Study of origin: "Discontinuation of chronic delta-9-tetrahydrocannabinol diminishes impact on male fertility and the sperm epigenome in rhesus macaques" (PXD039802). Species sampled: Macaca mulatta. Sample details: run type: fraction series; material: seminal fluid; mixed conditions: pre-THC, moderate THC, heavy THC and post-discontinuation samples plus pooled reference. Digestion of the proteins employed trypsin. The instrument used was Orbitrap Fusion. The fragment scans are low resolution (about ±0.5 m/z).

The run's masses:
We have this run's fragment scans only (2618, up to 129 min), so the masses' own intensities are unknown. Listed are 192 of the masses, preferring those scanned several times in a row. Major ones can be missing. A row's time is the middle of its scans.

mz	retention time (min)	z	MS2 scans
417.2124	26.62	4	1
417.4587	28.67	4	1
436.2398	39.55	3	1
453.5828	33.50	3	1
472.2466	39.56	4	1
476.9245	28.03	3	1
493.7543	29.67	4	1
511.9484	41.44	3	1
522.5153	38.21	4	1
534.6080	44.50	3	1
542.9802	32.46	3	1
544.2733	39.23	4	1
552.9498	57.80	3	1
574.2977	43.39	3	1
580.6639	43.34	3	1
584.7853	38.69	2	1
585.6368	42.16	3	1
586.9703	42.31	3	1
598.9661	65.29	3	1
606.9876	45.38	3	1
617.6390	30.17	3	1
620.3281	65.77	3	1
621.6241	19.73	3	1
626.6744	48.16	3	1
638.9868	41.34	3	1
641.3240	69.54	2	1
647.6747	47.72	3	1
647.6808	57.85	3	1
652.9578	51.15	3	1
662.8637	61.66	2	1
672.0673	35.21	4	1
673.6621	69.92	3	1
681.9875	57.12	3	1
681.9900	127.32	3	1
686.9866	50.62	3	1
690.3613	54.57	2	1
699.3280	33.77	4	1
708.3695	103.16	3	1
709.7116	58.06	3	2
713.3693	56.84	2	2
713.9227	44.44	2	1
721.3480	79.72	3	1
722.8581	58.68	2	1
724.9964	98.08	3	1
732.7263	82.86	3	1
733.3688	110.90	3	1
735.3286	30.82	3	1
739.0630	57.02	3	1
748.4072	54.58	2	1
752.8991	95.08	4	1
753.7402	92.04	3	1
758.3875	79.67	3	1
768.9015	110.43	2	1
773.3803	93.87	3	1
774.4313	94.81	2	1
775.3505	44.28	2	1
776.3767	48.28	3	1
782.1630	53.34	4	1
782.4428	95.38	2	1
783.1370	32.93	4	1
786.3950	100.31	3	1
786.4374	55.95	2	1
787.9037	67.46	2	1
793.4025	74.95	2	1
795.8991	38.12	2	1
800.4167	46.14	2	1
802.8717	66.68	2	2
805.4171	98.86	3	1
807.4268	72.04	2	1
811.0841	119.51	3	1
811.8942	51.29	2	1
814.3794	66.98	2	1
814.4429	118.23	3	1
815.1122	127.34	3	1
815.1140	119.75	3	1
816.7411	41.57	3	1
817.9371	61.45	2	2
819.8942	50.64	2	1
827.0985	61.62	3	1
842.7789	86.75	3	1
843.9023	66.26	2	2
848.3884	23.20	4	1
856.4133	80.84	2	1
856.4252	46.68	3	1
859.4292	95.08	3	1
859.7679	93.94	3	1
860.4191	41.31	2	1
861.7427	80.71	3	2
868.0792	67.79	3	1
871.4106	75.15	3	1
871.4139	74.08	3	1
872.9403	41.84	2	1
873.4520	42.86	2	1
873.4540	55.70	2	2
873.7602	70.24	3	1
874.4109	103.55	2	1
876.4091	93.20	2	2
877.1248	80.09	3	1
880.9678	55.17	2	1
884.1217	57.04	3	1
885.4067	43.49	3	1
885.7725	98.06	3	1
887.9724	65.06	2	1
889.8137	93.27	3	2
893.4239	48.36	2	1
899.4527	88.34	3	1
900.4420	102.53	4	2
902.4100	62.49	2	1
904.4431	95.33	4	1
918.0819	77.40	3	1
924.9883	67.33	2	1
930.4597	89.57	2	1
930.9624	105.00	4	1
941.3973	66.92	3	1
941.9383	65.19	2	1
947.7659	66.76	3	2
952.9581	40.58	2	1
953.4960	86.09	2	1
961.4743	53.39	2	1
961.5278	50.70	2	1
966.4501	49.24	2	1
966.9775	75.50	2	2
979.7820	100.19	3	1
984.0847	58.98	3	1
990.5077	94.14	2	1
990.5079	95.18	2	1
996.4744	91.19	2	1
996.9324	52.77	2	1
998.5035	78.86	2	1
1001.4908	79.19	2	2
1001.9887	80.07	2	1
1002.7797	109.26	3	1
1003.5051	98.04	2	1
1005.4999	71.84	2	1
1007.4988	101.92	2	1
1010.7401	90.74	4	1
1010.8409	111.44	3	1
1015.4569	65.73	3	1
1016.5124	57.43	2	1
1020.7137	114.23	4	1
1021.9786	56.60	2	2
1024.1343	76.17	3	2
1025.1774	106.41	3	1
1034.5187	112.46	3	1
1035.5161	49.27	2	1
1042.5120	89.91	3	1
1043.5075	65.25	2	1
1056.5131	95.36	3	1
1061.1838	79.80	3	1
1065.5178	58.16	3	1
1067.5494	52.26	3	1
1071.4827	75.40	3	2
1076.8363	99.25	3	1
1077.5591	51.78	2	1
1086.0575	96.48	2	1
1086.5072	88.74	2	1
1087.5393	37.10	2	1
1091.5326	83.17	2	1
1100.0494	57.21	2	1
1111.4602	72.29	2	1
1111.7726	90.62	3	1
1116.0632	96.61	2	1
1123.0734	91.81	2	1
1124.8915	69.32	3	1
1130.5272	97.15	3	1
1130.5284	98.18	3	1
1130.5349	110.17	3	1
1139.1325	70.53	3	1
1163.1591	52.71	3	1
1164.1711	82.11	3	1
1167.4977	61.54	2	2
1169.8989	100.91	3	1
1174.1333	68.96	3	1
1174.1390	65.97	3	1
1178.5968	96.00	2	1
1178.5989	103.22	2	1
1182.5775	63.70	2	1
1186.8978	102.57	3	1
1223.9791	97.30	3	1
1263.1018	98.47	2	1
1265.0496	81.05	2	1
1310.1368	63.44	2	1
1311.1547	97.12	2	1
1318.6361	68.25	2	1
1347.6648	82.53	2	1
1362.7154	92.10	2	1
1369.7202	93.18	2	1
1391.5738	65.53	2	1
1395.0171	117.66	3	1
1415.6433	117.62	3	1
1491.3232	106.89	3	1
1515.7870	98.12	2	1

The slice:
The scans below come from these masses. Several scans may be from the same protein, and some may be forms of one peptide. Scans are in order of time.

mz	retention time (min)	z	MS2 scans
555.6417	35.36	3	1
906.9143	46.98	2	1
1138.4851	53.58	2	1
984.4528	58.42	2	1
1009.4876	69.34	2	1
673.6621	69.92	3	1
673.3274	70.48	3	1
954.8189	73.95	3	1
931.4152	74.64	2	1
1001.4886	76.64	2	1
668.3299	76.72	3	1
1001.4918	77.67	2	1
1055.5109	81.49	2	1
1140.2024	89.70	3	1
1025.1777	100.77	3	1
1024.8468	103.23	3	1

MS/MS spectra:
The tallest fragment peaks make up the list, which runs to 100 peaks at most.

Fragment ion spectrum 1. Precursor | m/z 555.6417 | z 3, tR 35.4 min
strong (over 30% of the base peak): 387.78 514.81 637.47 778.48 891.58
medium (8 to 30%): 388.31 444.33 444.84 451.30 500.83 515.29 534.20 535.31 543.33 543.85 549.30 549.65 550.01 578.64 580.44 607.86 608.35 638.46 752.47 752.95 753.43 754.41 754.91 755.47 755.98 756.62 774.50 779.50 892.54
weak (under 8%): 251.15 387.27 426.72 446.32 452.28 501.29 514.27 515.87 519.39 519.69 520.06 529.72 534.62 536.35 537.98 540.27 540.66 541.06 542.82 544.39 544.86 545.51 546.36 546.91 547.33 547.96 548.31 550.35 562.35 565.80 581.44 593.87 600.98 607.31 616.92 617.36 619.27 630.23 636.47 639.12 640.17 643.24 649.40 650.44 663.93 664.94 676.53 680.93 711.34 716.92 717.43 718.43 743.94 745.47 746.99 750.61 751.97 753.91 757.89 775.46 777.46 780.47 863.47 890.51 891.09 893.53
Putative peptide: [TMTpro]-TENELHGEK[TMTpro]
Conf.: confident, 99%
Runners-up: none
From: Angiotensin-converting enzyme (ACE, A0A1D5R9B8)
Fragment assignments: 637.47: y3; 891.58: b5; 778.48: b4; 514.81: b6++; 387.78: y4++; 638.46: y3 iso1; 444.33: y5++; 892.54: b5 iso1; 451.30: y1; 543.33: b7++; 607.86: b8++; 580.44: y2; 779.50: b4 iso1; 774.50: y4; 550.01: precursor-H2O+++; 775.46: y4 iso1; 581.44: y2 iso1; 649.40: b3; 452.28: y1 iso1; 650.44: b3 iso1

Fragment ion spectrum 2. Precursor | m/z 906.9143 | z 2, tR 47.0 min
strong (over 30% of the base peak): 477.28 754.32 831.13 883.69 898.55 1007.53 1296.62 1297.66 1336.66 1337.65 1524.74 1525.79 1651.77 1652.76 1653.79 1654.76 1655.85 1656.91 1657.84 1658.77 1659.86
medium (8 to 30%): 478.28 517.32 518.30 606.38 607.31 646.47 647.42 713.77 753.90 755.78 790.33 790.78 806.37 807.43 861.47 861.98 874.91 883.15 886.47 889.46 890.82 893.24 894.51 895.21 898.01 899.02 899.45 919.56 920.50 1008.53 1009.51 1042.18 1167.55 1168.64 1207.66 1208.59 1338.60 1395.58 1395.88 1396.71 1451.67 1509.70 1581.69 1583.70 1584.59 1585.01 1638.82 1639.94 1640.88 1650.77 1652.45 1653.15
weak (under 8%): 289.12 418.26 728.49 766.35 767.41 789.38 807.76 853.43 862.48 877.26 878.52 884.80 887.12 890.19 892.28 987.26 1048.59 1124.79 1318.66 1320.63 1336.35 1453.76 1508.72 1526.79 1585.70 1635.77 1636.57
Putative peptide: [TMTpro]-GDEC[Carbamidomethyl]QLC[Carbamidomethyl]EVENR
Conf.: confident, 99%
Runners-up: none
From: Attractin (ATRN, F6X837)
Fragment assignments: 1336.66: y10; 477.28: b2; 1337.65: y10 iso1; 1296.62: b8; 1524.74: b10; 1007.53: b6; 1525.79: b10 iso1; 1297.66: b8 iso1; 806.37: y6; 606.38: b3; 517.32: y4; 1008.53: b6 iso1; 1395.58: b9; 898.01: precursor-H2O++; 1638.82: b11; 1167.55: b7; 894.51: b5; 1207.66: y9; 1639.94: b11 iso1; 807.43: y6 iso1; 919.56: y7; 1168.64: b7 iso1; 478.28: b2 iso1; 646.47: y5; 607.31: b3 iso1; 1451.67: y11; 789.38: y6-NH3; 1318.66: y10-H2O; 766.35: b4; 289.12: y2; 418.26: y3

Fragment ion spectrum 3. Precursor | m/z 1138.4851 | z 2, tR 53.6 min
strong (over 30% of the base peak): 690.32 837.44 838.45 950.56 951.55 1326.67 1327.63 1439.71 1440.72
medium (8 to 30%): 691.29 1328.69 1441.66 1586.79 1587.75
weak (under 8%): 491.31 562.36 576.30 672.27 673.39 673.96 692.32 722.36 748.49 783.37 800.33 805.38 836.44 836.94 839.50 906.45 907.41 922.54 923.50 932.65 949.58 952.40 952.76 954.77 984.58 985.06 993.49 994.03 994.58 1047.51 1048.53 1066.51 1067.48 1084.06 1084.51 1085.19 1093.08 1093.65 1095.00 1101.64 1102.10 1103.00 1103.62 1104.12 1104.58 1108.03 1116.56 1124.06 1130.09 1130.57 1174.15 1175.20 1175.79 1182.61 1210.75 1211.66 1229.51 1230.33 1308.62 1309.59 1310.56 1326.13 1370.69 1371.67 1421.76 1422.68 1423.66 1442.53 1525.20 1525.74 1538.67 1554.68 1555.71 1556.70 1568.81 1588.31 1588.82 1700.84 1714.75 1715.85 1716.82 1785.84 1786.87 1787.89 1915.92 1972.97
Putative peptide: [TMTpro]-GEAC[Carbamidomethyl]DIPYC[Carbamidomethyl]TDNC[Carbamidomethyl]GSPR
Conf.: confident, 99%
Runners-up: none
From: Attractin (ATRN, F6X837)
Fragment assignments: 837.44: b5; 1326.67: y11; 1327.63: y11 iso1; 950.56: b6; 1439.71: y12; 1440.72: y12 iso1; 838.45: b5 iso1; 690.32: y6; 951.55: b6 iso1; 1586.79: b11; 1587.75: b11 iso1; 691.29: y6 iso1; 1066.51: y9; 1786.87: y15 iso1; 491.31: b2; 1785.84: y15; 1309.59: y11-NH3; 1210.75: b8; 1422.68: y12-NH3; 906.45: y8; 722.36: b4; 1714.75: y14; 922.54: a6; 1555.71: y13 iso1; 1310.56: y11-NH3 iso1; 1554.68: y13; 562.36: b3; 1715.85: y14 iso1; 673.39: y6-NH3; 1229.51: y10; 805.38: y7; 1370.69: b9; 1067.48: y9 iso1; 907.41: y8 iso1; 1230.33: y10 iso1; 1421.76: y12-H2O; 1423.66: y12-NH3 iso1; 576.30: y5; 1700.84: b12; 1568.81: b11-H2O

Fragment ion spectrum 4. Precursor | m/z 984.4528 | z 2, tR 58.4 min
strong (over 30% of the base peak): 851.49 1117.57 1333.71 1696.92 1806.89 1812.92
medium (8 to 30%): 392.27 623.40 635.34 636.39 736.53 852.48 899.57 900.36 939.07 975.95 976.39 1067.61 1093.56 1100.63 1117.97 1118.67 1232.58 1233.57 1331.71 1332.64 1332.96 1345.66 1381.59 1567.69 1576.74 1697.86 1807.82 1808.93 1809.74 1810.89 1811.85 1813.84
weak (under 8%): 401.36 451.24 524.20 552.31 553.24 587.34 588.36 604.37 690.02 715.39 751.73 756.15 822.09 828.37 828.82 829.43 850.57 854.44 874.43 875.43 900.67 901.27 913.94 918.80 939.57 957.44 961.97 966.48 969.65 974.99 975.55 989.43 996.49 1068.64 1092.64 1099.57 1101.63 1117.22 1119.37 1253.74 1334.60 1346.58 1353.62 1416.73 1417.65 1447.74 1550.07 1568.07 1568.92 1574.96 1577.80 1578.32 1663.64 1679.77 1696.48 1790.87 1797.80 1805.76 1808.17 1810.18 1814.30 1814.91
Putative peptide: [TMTpro]-SC[Carbamidomethyl]ALDQNC[Carbamidomethyl]QWEPR
Conf.: confident, 99%
Runners-up: none
From: Attractin (ATRN, F6X837)
Fragment assignments: 851.49: b5; 1117.57: y8; 1696.92: b11; 1232.58: y9; 1697.86: b11 iso1; 736.53: b4; 852.48: b5 iso1; 623.40: b3; 1576.74: y12; 1345.66: y10; 1093.56: b7; 392.27: b1; 1381.59: b9; 1567.69: b10; 1233.57: y9 iso1; 975.55: precursor-H2O++; 1416.73: y11; 875.43: y6; 1253.74: b8; 552.31: b2; 587.34: y4; 1099.57: y8-H2O; 715.39: y5; 1417.65: y11 iso1; 1679.77: b11-NH3; 1346.58: y10 iso1; 1577.80: y12 iso1; 989.43: y7; 401.36: y3

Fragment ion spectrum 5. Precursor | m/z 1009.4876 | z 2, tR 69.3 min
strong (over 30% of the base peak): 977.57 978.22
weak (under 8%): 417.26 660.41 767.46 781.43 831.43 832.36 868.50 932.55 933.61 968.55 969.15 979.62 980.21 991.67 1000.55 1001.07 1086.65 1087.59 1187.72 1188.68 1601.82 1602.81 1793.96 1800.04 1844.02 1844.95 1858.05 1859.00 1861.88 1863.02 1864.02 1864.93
Putative peptide: [TMTpro]-SM[Oxidation]YETPSLEQDLER
Conf.: probable, 90%
Runners-up: none
From: Angiotensin-converting enzyme (ACE, A0A1D5R9B8)
Fragment assignments: 1086.65: y9; 932.55: b5; 1087.59: y9 iso1; 1187.72: y10; 831.43: b4; 417.26: y3; 1602.81: b11 iso1; 1601.82: b11; 933.61: b5 iso1; 660.41: y5; 832.36: b4 iso1; 1844.95: b13 iso1; 1844.02: b13

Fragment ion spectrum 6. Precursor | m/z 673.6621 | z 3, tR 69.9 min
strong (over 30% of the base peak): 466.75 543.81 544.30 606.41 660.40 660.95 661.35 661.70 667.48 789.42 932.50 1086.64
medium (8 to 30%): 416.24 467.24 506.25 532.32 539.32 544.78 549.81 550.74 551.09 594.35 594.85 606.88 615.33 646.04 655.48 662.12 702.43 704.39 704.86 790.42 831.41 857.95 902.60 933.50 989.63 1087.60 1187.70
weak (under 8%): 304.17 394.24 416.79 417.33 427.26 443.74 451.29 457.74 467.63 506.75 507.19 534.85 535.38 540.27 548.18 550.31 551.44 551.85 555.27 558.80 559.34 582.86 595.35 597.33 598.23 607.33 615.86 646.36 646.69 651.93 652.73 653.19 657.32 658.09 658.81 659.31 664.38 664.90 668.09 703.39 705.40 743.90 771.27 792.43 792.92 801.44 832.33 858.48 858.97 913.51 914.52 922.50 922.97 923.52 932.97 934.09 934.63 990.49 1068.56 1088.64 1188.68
Putative peptide: [TMTpro]-SM[Oxidation]YETPSLEQDLER selected as M+1
Conf.: confident, 99%
Runners-up: none
From: Angiotensin-converting enzyme (ACE, A0A1D5R9B8)
Fragment assignments: 543.81: y9++; 932.50: b5; 1086.64: y9; 466.75: b5++; 667.48: precursor-H2O+++; 789.42: y6; 660.40: y5; 606.41: b8-H2O++; 831.41: b4; 1087.60: y9 iso1; 594.35: y10++; 539.32: b2; 549.81: b7-H2O++; 989.63: y8; 532.32: y4; 416.24: b4++; 702.43: b3; 790.42: y6 iso1; 1187.70: y10; 902.60: y7; 615.33: b8++; 857.95: b12++; 922.50: b13++; 832.33: b4 iso1; 801.44: b11++; 703.39: b3 iso1; 1188.68: y10 iso1; 990.49: y8 iso1; 304.17: y2; 540.27: b2 iso1

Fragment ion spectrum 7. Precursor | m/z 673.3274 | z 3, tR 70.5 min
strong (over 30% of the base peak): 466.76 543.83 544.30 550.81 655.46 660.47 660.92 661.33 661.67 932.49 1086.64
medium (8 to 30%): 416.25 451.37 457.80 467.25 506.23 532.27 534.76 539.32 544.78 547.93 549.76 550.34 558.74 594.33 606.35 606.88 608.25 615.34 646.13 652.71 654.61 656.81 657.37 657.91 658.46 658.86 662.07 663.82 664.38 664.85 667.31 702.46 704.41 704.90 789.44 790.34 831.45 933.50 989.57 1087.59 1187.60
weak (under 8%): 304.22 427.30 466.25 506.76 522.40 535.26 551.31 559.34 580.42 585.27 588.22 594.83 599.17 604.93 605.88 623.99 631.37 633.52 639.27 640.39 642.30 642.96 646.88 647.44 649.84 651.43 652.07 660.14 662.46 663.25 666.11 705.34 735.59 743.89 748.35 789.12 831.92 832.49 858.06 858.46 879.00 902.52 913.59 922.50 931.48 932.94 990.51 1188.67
Same neutral mass as scan 5, in a different charge state. The peaks in common include that scan's b4, b5, y5, y9 and y10.
Putative peptide: [TMTpro]-SM[Oxidation]YETPSLEQDLER
Conf.: confident, 99%
Runners-up: none
From: Angiotensin-converting enzyme (ACE, A0A1D5R9B8)
Fragment assignments: 543.83: y9++; 932.49: b5; 1086.64: y9; 660.47: y5; 466.76: b5++; 606.35: b8-H2O++; 789.44: y6; 594.33: y10++; 831.45: b4; 539.32: b2; 702.46: b3; 790.34: y6 iso1; 615.34: b8++; 1087.59: y9 iso1; 989.57: y8; 532.27: y4; 1187.60: y10; 558.74: b7++; 922.50: b13++; 858.06: b12++; 902.52: y7; 1188.67: y10 iso1; 990.51: y8 iso1; 304.22: y2; 743.89: b10++

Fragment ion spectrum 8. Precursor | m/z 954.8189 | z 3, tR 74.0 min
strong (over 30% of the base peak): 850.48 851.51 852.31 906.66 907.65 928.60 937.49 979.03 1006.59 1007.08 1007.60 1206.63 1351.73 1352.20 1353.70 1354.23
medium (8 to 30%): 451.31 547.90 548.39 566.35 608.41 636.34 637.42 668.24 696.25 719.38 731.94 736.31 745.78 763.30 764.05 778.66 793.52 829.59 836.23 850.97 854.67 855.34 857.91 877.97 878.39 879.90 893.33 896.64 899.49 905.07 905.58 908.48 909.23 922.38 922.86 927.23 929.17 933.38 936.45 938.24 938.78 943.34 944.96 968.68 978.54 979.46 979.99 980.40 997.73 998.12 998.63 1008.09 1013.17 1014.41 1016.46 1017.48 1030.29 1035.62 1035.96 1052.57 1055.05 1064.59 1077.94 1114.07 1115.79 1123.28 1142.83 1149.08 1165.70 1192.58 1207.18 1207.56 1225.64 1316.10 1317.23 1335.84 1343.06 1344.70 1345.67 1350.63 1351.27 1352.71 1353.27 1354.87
Putative peptide: [TMTpro]-AMEVDERPTEQ[Deamidated]YSDIGGLDK[TMTpro]
Conf.: probable, 85%
Runners-up: none
From: 26S proteasome regulatory subunit 6A (PSMC3, H9Z3S0)
Fragment assignments: 850.48: b5; 1007.08: y15++; 906.66: y6; 979.03: b14++; 1206.63: b19++; 907.65: y6 iso1; 451.31: y1; 979.46: b6; 1114.07: y17++; 1149.08: b18++; 1035.62: b15++; 636.34: b3; 793.52: y5; 566.35: y2; 731.94: b10++; 736.31: y4; 637.42: b3 iso1; 877.97: b12++

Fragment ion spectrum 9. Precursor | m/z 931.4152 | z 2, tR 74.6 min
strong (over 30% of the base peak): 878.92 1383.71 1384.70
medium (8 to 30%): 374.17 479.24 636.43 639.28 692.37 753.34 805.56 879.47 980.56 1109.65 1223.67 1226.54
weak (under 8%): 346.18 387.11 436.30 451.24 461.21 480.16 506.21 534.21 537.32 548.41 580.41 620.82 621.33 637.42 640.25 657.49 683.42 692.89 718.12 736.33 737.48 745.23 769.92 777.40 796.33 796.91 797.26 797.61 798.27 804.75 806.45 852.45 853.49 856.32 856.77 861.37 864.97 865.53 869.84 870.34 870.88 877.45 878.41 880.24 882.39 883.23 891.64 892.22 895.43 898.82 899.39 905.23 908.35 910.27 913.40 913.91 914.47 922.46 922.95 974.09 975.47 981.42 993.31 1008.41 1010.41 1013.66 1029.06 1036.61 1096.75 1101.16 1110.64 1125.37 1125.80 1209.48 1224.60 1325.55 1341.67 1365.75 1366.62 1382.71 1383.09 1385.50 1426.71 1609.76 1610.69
Putative peptide: [TMTpro]-MTVTDQENC[Carbamidomethyl]PEFS
Conf.: confident, 99%
Runners-up: none
From: Apolipoprotein D (APOD, F7FST1)
Fragment assignments: 1383.71: b9; 1384.70: b9 iso1; 479.24: y4; 1223.67: b8; 636.43: b3; 1109.65: b7; 1226.54: y10; 639.28: y5; 753.34: y6; 980.56: b6; 737.48: b4; 852.45: b5; 1224.60: b8 iso1; 882.39: y7; 1426.71: y12; 436.30: b1; 1110.64: b7 iso1; 1366.62: b9-NH3; 1125.37: y9; 537.32: b2; 480.16: y4 iso1; 461.21: y4-H2O; 922.46: precursor-H2O++; 1365.75: b9-H2O; 640.25: y5 iso1; 1609.76: b11; 736.33: y6-NH3; 1325.55: y11; 621.33: y5-H2O; 981.42: b6 iso1; 637.42: b3 iso1; 853.49: b5 iso1; 883.23: y7 iso1; 1610.69: b11 iso1

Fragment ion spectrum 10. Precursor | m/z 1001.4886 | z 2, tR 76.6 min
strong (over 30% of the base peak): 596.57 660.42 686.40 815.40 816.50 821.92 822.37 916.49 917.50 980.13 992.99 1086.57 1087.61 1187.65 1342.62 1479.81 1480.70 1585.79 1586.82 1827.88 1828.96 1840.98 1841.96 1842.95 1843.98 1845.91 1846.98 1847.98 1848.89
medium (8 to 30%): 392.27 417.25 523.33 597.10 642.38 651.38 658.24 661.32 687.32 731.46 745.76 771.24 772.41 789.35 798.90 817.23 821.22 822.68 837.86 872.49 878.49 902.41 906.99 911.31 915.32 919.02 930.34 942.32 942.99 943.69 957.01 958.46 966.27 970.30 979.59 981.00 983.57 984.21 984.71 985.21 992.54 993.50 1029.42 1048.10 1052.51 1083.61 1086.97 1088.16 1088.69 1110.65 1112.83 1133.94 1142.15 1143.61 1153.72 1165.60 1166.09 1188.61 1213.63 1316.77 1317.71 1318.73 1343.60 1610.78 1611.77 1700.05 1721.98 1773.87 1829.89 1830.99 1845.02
Relative to scan 7, this peptide measures about 16.00 Da lighter. The peaks in common include that scan's y5, y6, y7, y9 and y10. Moved by the same mass: that scan's b2 to 523.33, b3 to 686.40, b4 to 815.40, b5 to 916.49.
Putative peptide: [TMTpro]-SMYETPSLEQDLER
Conf.: confident, 99%
Runners-up: none
From: Angiotensin-converting enzyme (ACE, A0A1D5R9B8)
Fragment assignments: 916.49: b5; 1086.57: y9; 815.40: b4; 1585.79: b11; 1187.65: y10; 917.50: b5 iso1; 816.50: b4 iso1; 1586.82: b11 iso1; 660.42: y5; 1342.62: b9; 1827.88: b13; 686.40: b3; 1828.96: b13 iso1; 1480.70: y12 iso1; 1479.81: y12; 1316.77: y11; 417.25: y3; 523.33: b2; 1188.61: y10 iso1; 1317.71: y11 iso1; 992.54: precursor-H2O++; 789.35: y6; 392.27: b1; 1610.78: y13; 687.32: b3 iso1; 1343.60: b9 iso1; 661.32: y5 iso1; 1213.63: b8; 902.41: y7; 642.38: y5-H2O

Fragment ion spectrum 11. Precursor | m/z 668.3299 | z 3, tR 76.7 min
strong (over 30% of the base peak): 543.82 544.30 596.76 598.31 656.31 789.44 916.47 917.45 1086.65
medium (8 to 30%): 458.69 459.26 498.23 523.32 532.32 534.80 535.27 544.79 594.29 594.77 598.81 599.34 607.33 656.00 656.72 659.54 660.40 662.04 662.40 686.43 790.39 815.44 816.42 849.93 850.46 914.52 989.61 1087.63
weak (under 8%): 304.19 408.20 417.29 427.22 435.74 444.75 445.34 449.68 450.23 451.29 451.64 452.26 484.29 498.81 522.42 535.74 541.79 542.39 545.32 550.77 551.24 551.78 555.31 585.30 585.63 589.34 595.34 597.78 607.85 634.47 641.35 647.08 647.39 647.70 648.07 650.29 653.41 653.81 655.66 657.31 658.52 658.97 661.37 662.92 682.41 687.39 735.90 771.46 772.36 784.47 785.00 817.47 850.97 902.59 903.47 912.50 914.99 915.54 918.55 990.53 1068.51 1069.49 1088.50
Putative peptide: [TMTpro]-SMYETPSLEQDLER selected as M+1
Conf.: confident, 99%
Runners-up: none
From: Angiotensin-converting enzyme (ACE, A0A1D5R9B8)
Fragment assignments: 543.82: y9++; 916.47: b5; 598.31: b8-H2O++; 789.44: y6; 1086.65: y9; 917.45: b5 iso1; 815.44: b4; 662.04: precursor-H2O+++; 594.29: y10++; 660.40: y5; 1087.63: y9 iso1; 686.43: b3; 532.32: y4; 790.39: y6 iso1; 816.42: b4 iso1; 849.93: b12++; 523.32: b2; 989.61: y8; 914.52: b13++; 534.80: y9-H2O++; 607.33: b8++; 304.19: y2; 661.37: y5 iso1; 902.59: y7; 990.53: y8 iso1; 658.97: y11++; 687.39: b3 iso1; 417.29: y3; 771.46: y6-H2O; 903.47: y7 iso1

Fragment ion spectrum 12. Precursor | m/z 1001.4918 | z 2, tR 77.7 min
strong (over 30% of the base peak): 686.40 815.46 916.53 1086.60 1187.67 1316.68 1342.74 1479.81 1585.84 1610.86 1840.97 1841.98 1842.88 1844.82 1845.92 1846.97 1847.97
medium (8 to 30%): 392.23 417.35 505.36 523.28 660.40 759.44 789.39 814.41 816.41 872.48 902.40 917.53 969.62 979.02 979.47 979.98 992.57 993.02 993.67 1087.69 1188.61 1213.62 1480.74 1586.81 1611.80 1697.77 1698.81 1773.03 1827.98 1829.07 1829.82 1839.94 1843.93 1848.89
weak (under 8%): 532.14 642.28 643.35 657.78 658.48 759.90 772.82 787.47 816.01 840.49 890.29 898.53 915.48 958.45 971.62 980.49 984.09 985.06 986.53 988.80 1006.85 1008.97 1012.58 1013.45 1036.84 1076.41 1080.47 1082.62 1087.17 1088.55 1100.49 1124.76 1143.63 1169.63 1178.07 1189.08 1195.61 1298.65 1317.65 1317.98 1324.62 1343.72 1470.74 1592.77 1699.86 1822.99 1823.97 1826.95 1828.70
The same precursor as scan 10. The peaks in common include scan 10's y5, y6, y7, y9, y10, y11, y12 and y13.
Putative peptide: [TMTpro]-SMYETPSLEQDLER
Conf.: confident, 99%
Runners-up: none
From: Angiotensin-converting enzyme (ACE, A0A1D5R9B8)
Fragment assignments: 1086.60: y9; 916.53: b5; 1187.67: y10; 1585.84: b11; 815.46: b4; 1479.81: y12; 1610.86: y13; 1316.68: y11; 1342.74: b9; 686.40: b3; 660.40: y5; 992.57: precursor-H2O++; 917.53: b5 iso1; 1480.74: y12 iso1; 1827.98: b13; 1188.61: y10 iso1; 417.35: y3; 523.28: b2; 1611.80: y13 iso1; 789.39: y6; 1213.62: b8; 392.23: b1; 1698.81: b12; 902.40: y7; 1586.81: b11 iso1; 505.36: b2-H2O; 898.53: b5-H2O; 1317.65: y11 iso1; 1169.63: y10-H2O; 1343.72: b9 iso1; 787.47: a4; 1195.61: b8-H2O; 1100.49: b7; 1013.45: b6; 658.48: a3; 1298.65: y11-H2O; 1470.74: b10; 1324.62: b9-H2O; 1592.77: y13-H2O; 971.62: y8-H2O; 1699.86: b12 iso1; 1082.62: b7-H2O

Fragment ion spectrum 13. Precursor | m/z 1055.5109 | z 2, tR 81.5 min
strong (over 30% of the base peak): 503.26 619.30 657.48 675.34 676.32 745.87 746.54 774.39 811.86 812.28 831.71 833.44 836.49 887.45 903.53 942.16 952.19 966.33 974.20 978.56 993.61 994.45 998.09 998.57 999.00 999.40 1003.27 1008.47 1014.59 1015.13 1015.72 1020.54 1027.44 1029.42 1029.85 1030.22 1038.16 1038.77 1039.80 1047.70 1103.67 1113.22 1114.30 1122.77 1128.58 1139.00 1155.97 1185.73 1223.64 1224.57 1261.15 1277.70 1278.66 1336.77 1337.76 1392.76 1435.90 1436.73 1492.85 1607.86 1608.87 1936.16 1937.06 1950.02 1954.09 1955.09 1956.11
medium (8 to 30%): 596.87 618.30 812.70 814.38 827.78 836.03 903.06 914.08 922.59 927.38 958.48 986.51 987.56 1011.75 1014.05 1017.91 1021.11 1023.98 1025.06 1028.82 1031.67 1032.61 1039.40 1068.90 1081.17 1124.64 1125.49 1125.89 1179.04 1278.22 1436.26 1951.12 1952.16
Putative peptide: [TMTpro]-ANEVDC[Carbamidomethyl]MVLVGDVNDR
Conf.: confident, 99%
Runners-up: none
From: ribose-phosphate diphosphokinase (PRPS1L1, A0A5F8A181)
Fragment assignments: 675.34: y6; 1223.64: b8; 833.44: b5; 1277.70: y11; 1435.90: b10; 1336.77: b9; 993.61: b6; 503.26: y4; 1492.85: b11; 994.45: b6 iso1; 887.45: y8; 774.39: y7; 746.54: y13++; 619.30: b3; 1224.57: b8 iso1; 1608.87: b12 iso1; 1392.76: y12; 1337.76: b9 iso1; 1607.86: b12; 676.32: y6 iso1; 1124.64: b7; 986.51: y9; 618.30: y5

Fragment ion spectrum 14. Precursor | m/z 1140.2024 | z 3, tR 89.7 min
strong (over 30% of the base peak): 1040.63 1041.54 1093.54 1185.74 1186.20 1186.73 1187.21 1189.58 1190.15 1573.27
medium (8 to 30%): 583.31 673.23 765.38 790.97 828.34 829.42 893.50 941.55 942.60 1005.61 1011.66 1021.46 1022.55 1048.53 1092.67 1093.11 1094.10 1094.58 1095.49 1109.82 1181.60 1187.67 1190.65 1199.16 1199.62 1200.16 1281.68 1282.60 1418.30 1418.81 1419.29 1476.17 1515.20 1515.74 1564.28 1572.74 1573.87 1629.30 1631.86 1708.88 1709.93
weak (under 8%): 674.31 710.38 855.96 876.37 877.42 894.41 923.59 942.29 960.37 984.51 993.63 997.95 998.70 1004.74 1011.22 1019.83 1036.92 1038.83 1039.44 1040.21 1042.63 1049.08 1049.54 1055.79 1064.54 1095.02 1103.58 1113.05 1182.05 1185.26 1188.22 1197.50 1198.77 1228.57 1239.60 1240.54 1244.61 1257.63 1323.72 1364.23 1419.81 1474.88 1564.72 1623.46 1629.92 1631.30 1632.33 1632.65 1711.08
Putative peptide: [TMTpro]-YDGSTIVPGEQGAEYQ[Deamidated]HFIQQC[Carbamidomethyl]TDDVR
Conf.: possible, 60%
Runners-up: [TMTpro]-YDGSTIVPGEQGAEYQHFIQQ[Deamidated]C[Carbamidomethyl]TDDVR [unlikely, 20%]; [TMTpro]-YDGSTIVPGEQGAEYQHFIQ[Deamidated]QC[Carbamidomethyl]TDDVR [unlikely, 5%]
The site of the modification is ambiguous.
From: Coactosin-like protein (COTL1, F7F1L7)
Fragment assignments (first sequence): 1040.63: b7; 1041.54: b7 iso1; 1190.15: y20++; 1573.27: b25++; 1418.81: y25++ or y11; 941.55: b6; 583.31: b2; 1021.46: y8; 1281.68: y10; 1022.55: y8 iso1; 765.38: y6; 1199.62: b19++; 1708.88: b14; 1282.60: y10 iso1; 1476.17: y26++; 828.34: b5; 1515.74: b24++; 1709.93: b14 iso1; 1048.53: y17++; 893.50: y7; 1564.28: b25-H2O++; 1113.05: y18++; 923.59: b6-H2O; 876.37: y7-NH3; 1239.60: y21++; 1323.72: b10; 855.96: y13++; 894.41: y7 iso1

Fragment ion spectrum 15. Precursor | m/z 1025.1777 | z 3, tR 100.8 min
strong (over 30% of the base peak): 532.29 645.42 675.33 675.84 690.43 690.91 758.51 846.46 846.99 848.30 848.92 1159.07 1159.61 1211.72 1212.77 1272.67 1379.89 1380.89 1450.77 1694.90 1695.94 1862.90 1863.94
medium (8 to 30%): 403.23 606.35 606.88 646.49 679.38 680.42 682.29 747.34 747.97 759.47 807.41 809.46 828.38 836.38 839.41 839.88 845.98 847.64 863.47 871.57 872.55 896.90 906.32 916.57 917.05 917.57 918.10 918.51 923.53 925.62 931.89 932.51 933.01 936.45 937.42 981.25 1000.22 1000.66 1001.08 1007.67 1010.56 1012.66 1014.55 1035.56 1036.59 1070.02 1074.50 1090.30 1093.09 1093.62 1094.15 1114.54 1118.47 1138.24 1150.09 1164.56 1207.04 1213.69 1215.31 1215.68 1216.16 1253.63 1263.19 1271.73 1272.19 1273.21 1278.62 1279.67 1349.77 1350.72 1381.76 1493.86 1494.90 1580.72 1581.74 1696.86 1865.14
Putative peptide: [TMTpro]-DC[Carbamidomethyl]VGAEVENAC[Carbamidomethyl]ANPAPGSVILLEN[Deamidated]LR
Conf.: probable, 90%
Runners-up: none
From: Phosphoglycerate kinase (PGK2, F7H0D2)
Fragment assignments: 1211.72: y11; 758.51: y6; 1863.94: b15 iso1; 1695.94: b13 iso1; 1694.90: b13; 532.29: y4; 1380.89: y13 iso1; 1862.90: b15; 1379.89: y13; 848.30: b13++; 645.42: y5; 675.33: b10++; 690.43: y13++; 931.89: b15++; 936.45: b6; 747.34: y14++; 1349.77: b10; 1278.62: b9; 759.47: y6 iso1; 646.49: y5 iso1; 1215.31: b21++; 871.57: y7; 1035.56: b7; 1350.72: b10 iso1; 1580.72: b12; 1271.73: b22++; 1493.86: y14; 1164.56: b8; 1000.22: b17-H2O++; 937.42: b6 iso1; 807.41: b5; 403.23: y3; 679.38: b3; 1494.90: y14 iso1; 1036.59: b7 iso1; 1279.67: b9 iso1; 1093.09: b19-H2O++

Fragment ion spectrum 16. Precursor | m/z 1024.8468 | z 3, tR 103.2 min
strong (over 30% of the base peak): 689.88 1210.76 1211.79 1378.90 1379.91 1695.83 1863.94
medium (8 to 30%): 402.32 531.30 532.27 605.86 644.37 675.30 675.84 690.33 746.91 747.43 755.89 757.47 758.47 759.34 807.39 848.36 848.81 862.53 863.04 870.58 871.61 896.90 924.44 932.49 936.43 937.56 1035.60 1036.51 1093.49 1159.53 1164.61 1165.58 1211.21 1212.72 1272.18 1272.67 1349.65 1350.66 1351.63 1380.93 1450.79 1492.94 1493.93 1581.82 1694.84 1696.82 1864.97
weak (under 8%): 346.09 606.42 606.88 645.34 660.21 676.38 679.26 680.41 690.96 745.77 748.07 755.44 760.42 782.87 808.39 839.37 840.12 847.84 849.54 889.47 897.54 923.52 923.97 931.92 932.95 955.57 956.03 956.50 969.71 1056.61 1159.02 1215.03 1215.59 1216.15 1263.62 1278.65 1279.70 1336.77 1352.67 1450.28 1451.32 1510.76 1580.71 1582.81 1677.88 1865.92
Compared with scan 15, the neutral mass is about 0.99 Da lighter. The peaks in common include scan 15's b9, b10, b12, b13, b13++, b15++, b21++ and y14++.
Putative peptide: [TMTpro]-DC[Carbamidomethyl]VGAEVENAC[Carbamidomethyl]ANPAPGSVILLENLR
Conf.: confident, 99%
Runners-up: none
From: Phosphoglycerate kinase (PGK2, F7H0D2)
Fragment assignments: 1210.76: y11; 1378.90: y13; 1379.91: y13 iso1; 689.88: y13++; 1035.60: b7; 757.47: y6; 1164.61: b8; 531.30: y4; 644.37: y5; 870.58: y7; 936.43: b6; 746.91: y14++; 1492.94: y14; 605.86: y11++; 1165.58: b8 iso1; 807.39: b5; 871.61: y7 iso1; 758.47: y6 iso1; 402.32: y3; 1493.93: y14 iso1; 862.53: y16++; 1349.65: b10; 937.56: b6 iso1; 1036.51: b7 iso1; 1694.84: b13; 896.90: b14++; 679.26: b3; 931.92: b15++; 1056.61: y9; 969.71: y8; 645.34: y5 iso1; 847.84: b13++; 1215.03: b21++; 1580.71: b12; 808.39: b5 iso1; 1278.65: b9

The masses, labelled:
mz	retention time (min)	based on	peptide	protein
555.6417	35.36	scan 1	[TMTpro]-TENELHGEK[TMTpro]	ACE
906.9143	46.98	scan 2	[TMTpro]-GDEC[Carbamidomethyl]QLC[Carbamidomethyl]EVENR	ATRN
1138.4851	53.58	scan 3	[TMTpro]-GEAC[Carbamidomethyl]DIPYC[Carbamidomethyl]TDNC[Carbamidomethyl]GSPR	ATRN
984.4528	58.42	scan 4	[TMTpro]-SC[Carbamidomethyl]ALDQNC[Carbamidomethyl]QWEPR	ATRN
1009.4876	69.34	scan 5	[TMTpro]-SM[Oxidation]YETPSLEQDLER	ACE
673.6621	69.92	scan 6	[TMTpro]-SM[Oxidation]YETPSLEQDLER selected as M+1	ACE
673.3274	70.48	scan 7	[TMTpro]-SM[Oxidation]YETPSLEQDLER	ACE
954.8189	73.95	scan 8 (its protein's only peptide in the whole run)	[TMTpro]-AMEVDERPTEQ[Deamidated]YSDIGGLDK[TMTpro]	PSMC3 (rests on one peptide)
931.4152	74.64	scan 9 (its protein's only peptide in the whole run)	[TMTpro]-MTVTDQENC[Carbamidomethyl]PEFS	APOD (rests on one peptide)
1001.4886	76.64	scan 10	[TMTpro]-SMYETPSLEQDLER	ACE
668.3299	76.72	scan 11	[TMTpro]-SMYETPSLEQDLER selected as M+1	ACE
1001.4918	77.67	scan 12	[TMTpro]-SMYETPSLEQDLER	ACE
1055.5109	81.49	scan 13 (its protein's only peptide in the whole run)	[TMTpro]-ANEVDC[Carbamidomethyl]MVLVGDVNDR	PRPS1L1 (rests on one peptide)
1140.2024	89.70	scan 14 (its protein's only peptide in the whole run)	[TMTpro]-YDGSTIVPGEQGAEYQ[Deamidated]HFIQQC[Carbamidomethyl]TDDVR (site uncertain)	COTL1 (rests on one peptide)
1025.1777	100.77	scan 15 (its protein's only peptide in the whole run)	[TMTpro]-DC[Carbamidomethyl]VGAEVENAC[Carbamidomethyl]ANPAPGSVILLEN[Deamidated]LR	PGK2 (rests on one peptide)
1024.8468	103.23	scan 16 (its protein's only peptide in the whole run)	[TMTpro]-DC[Carbamidomethyl]VGAEVENAC[Carbamidomethyl]ANPAPGSVILLENLR	PGK2 (rests on one peptide)

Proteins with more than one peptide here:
- Scans 1, 5, 6, 7, 10, 11 and 12: 2 peptides of Angiotensin-converting enzyme (ACE, A0A1D5R9B8). These scans cover residues 828-841 and 1211-1219 of its 1307 residues.
- Scans 2, 3 and 4: 3 peptides of Attractin (ATRN, F6X837). These scans cover residues 280-296, 765-777 and 1135-1146 of its 1430 residues.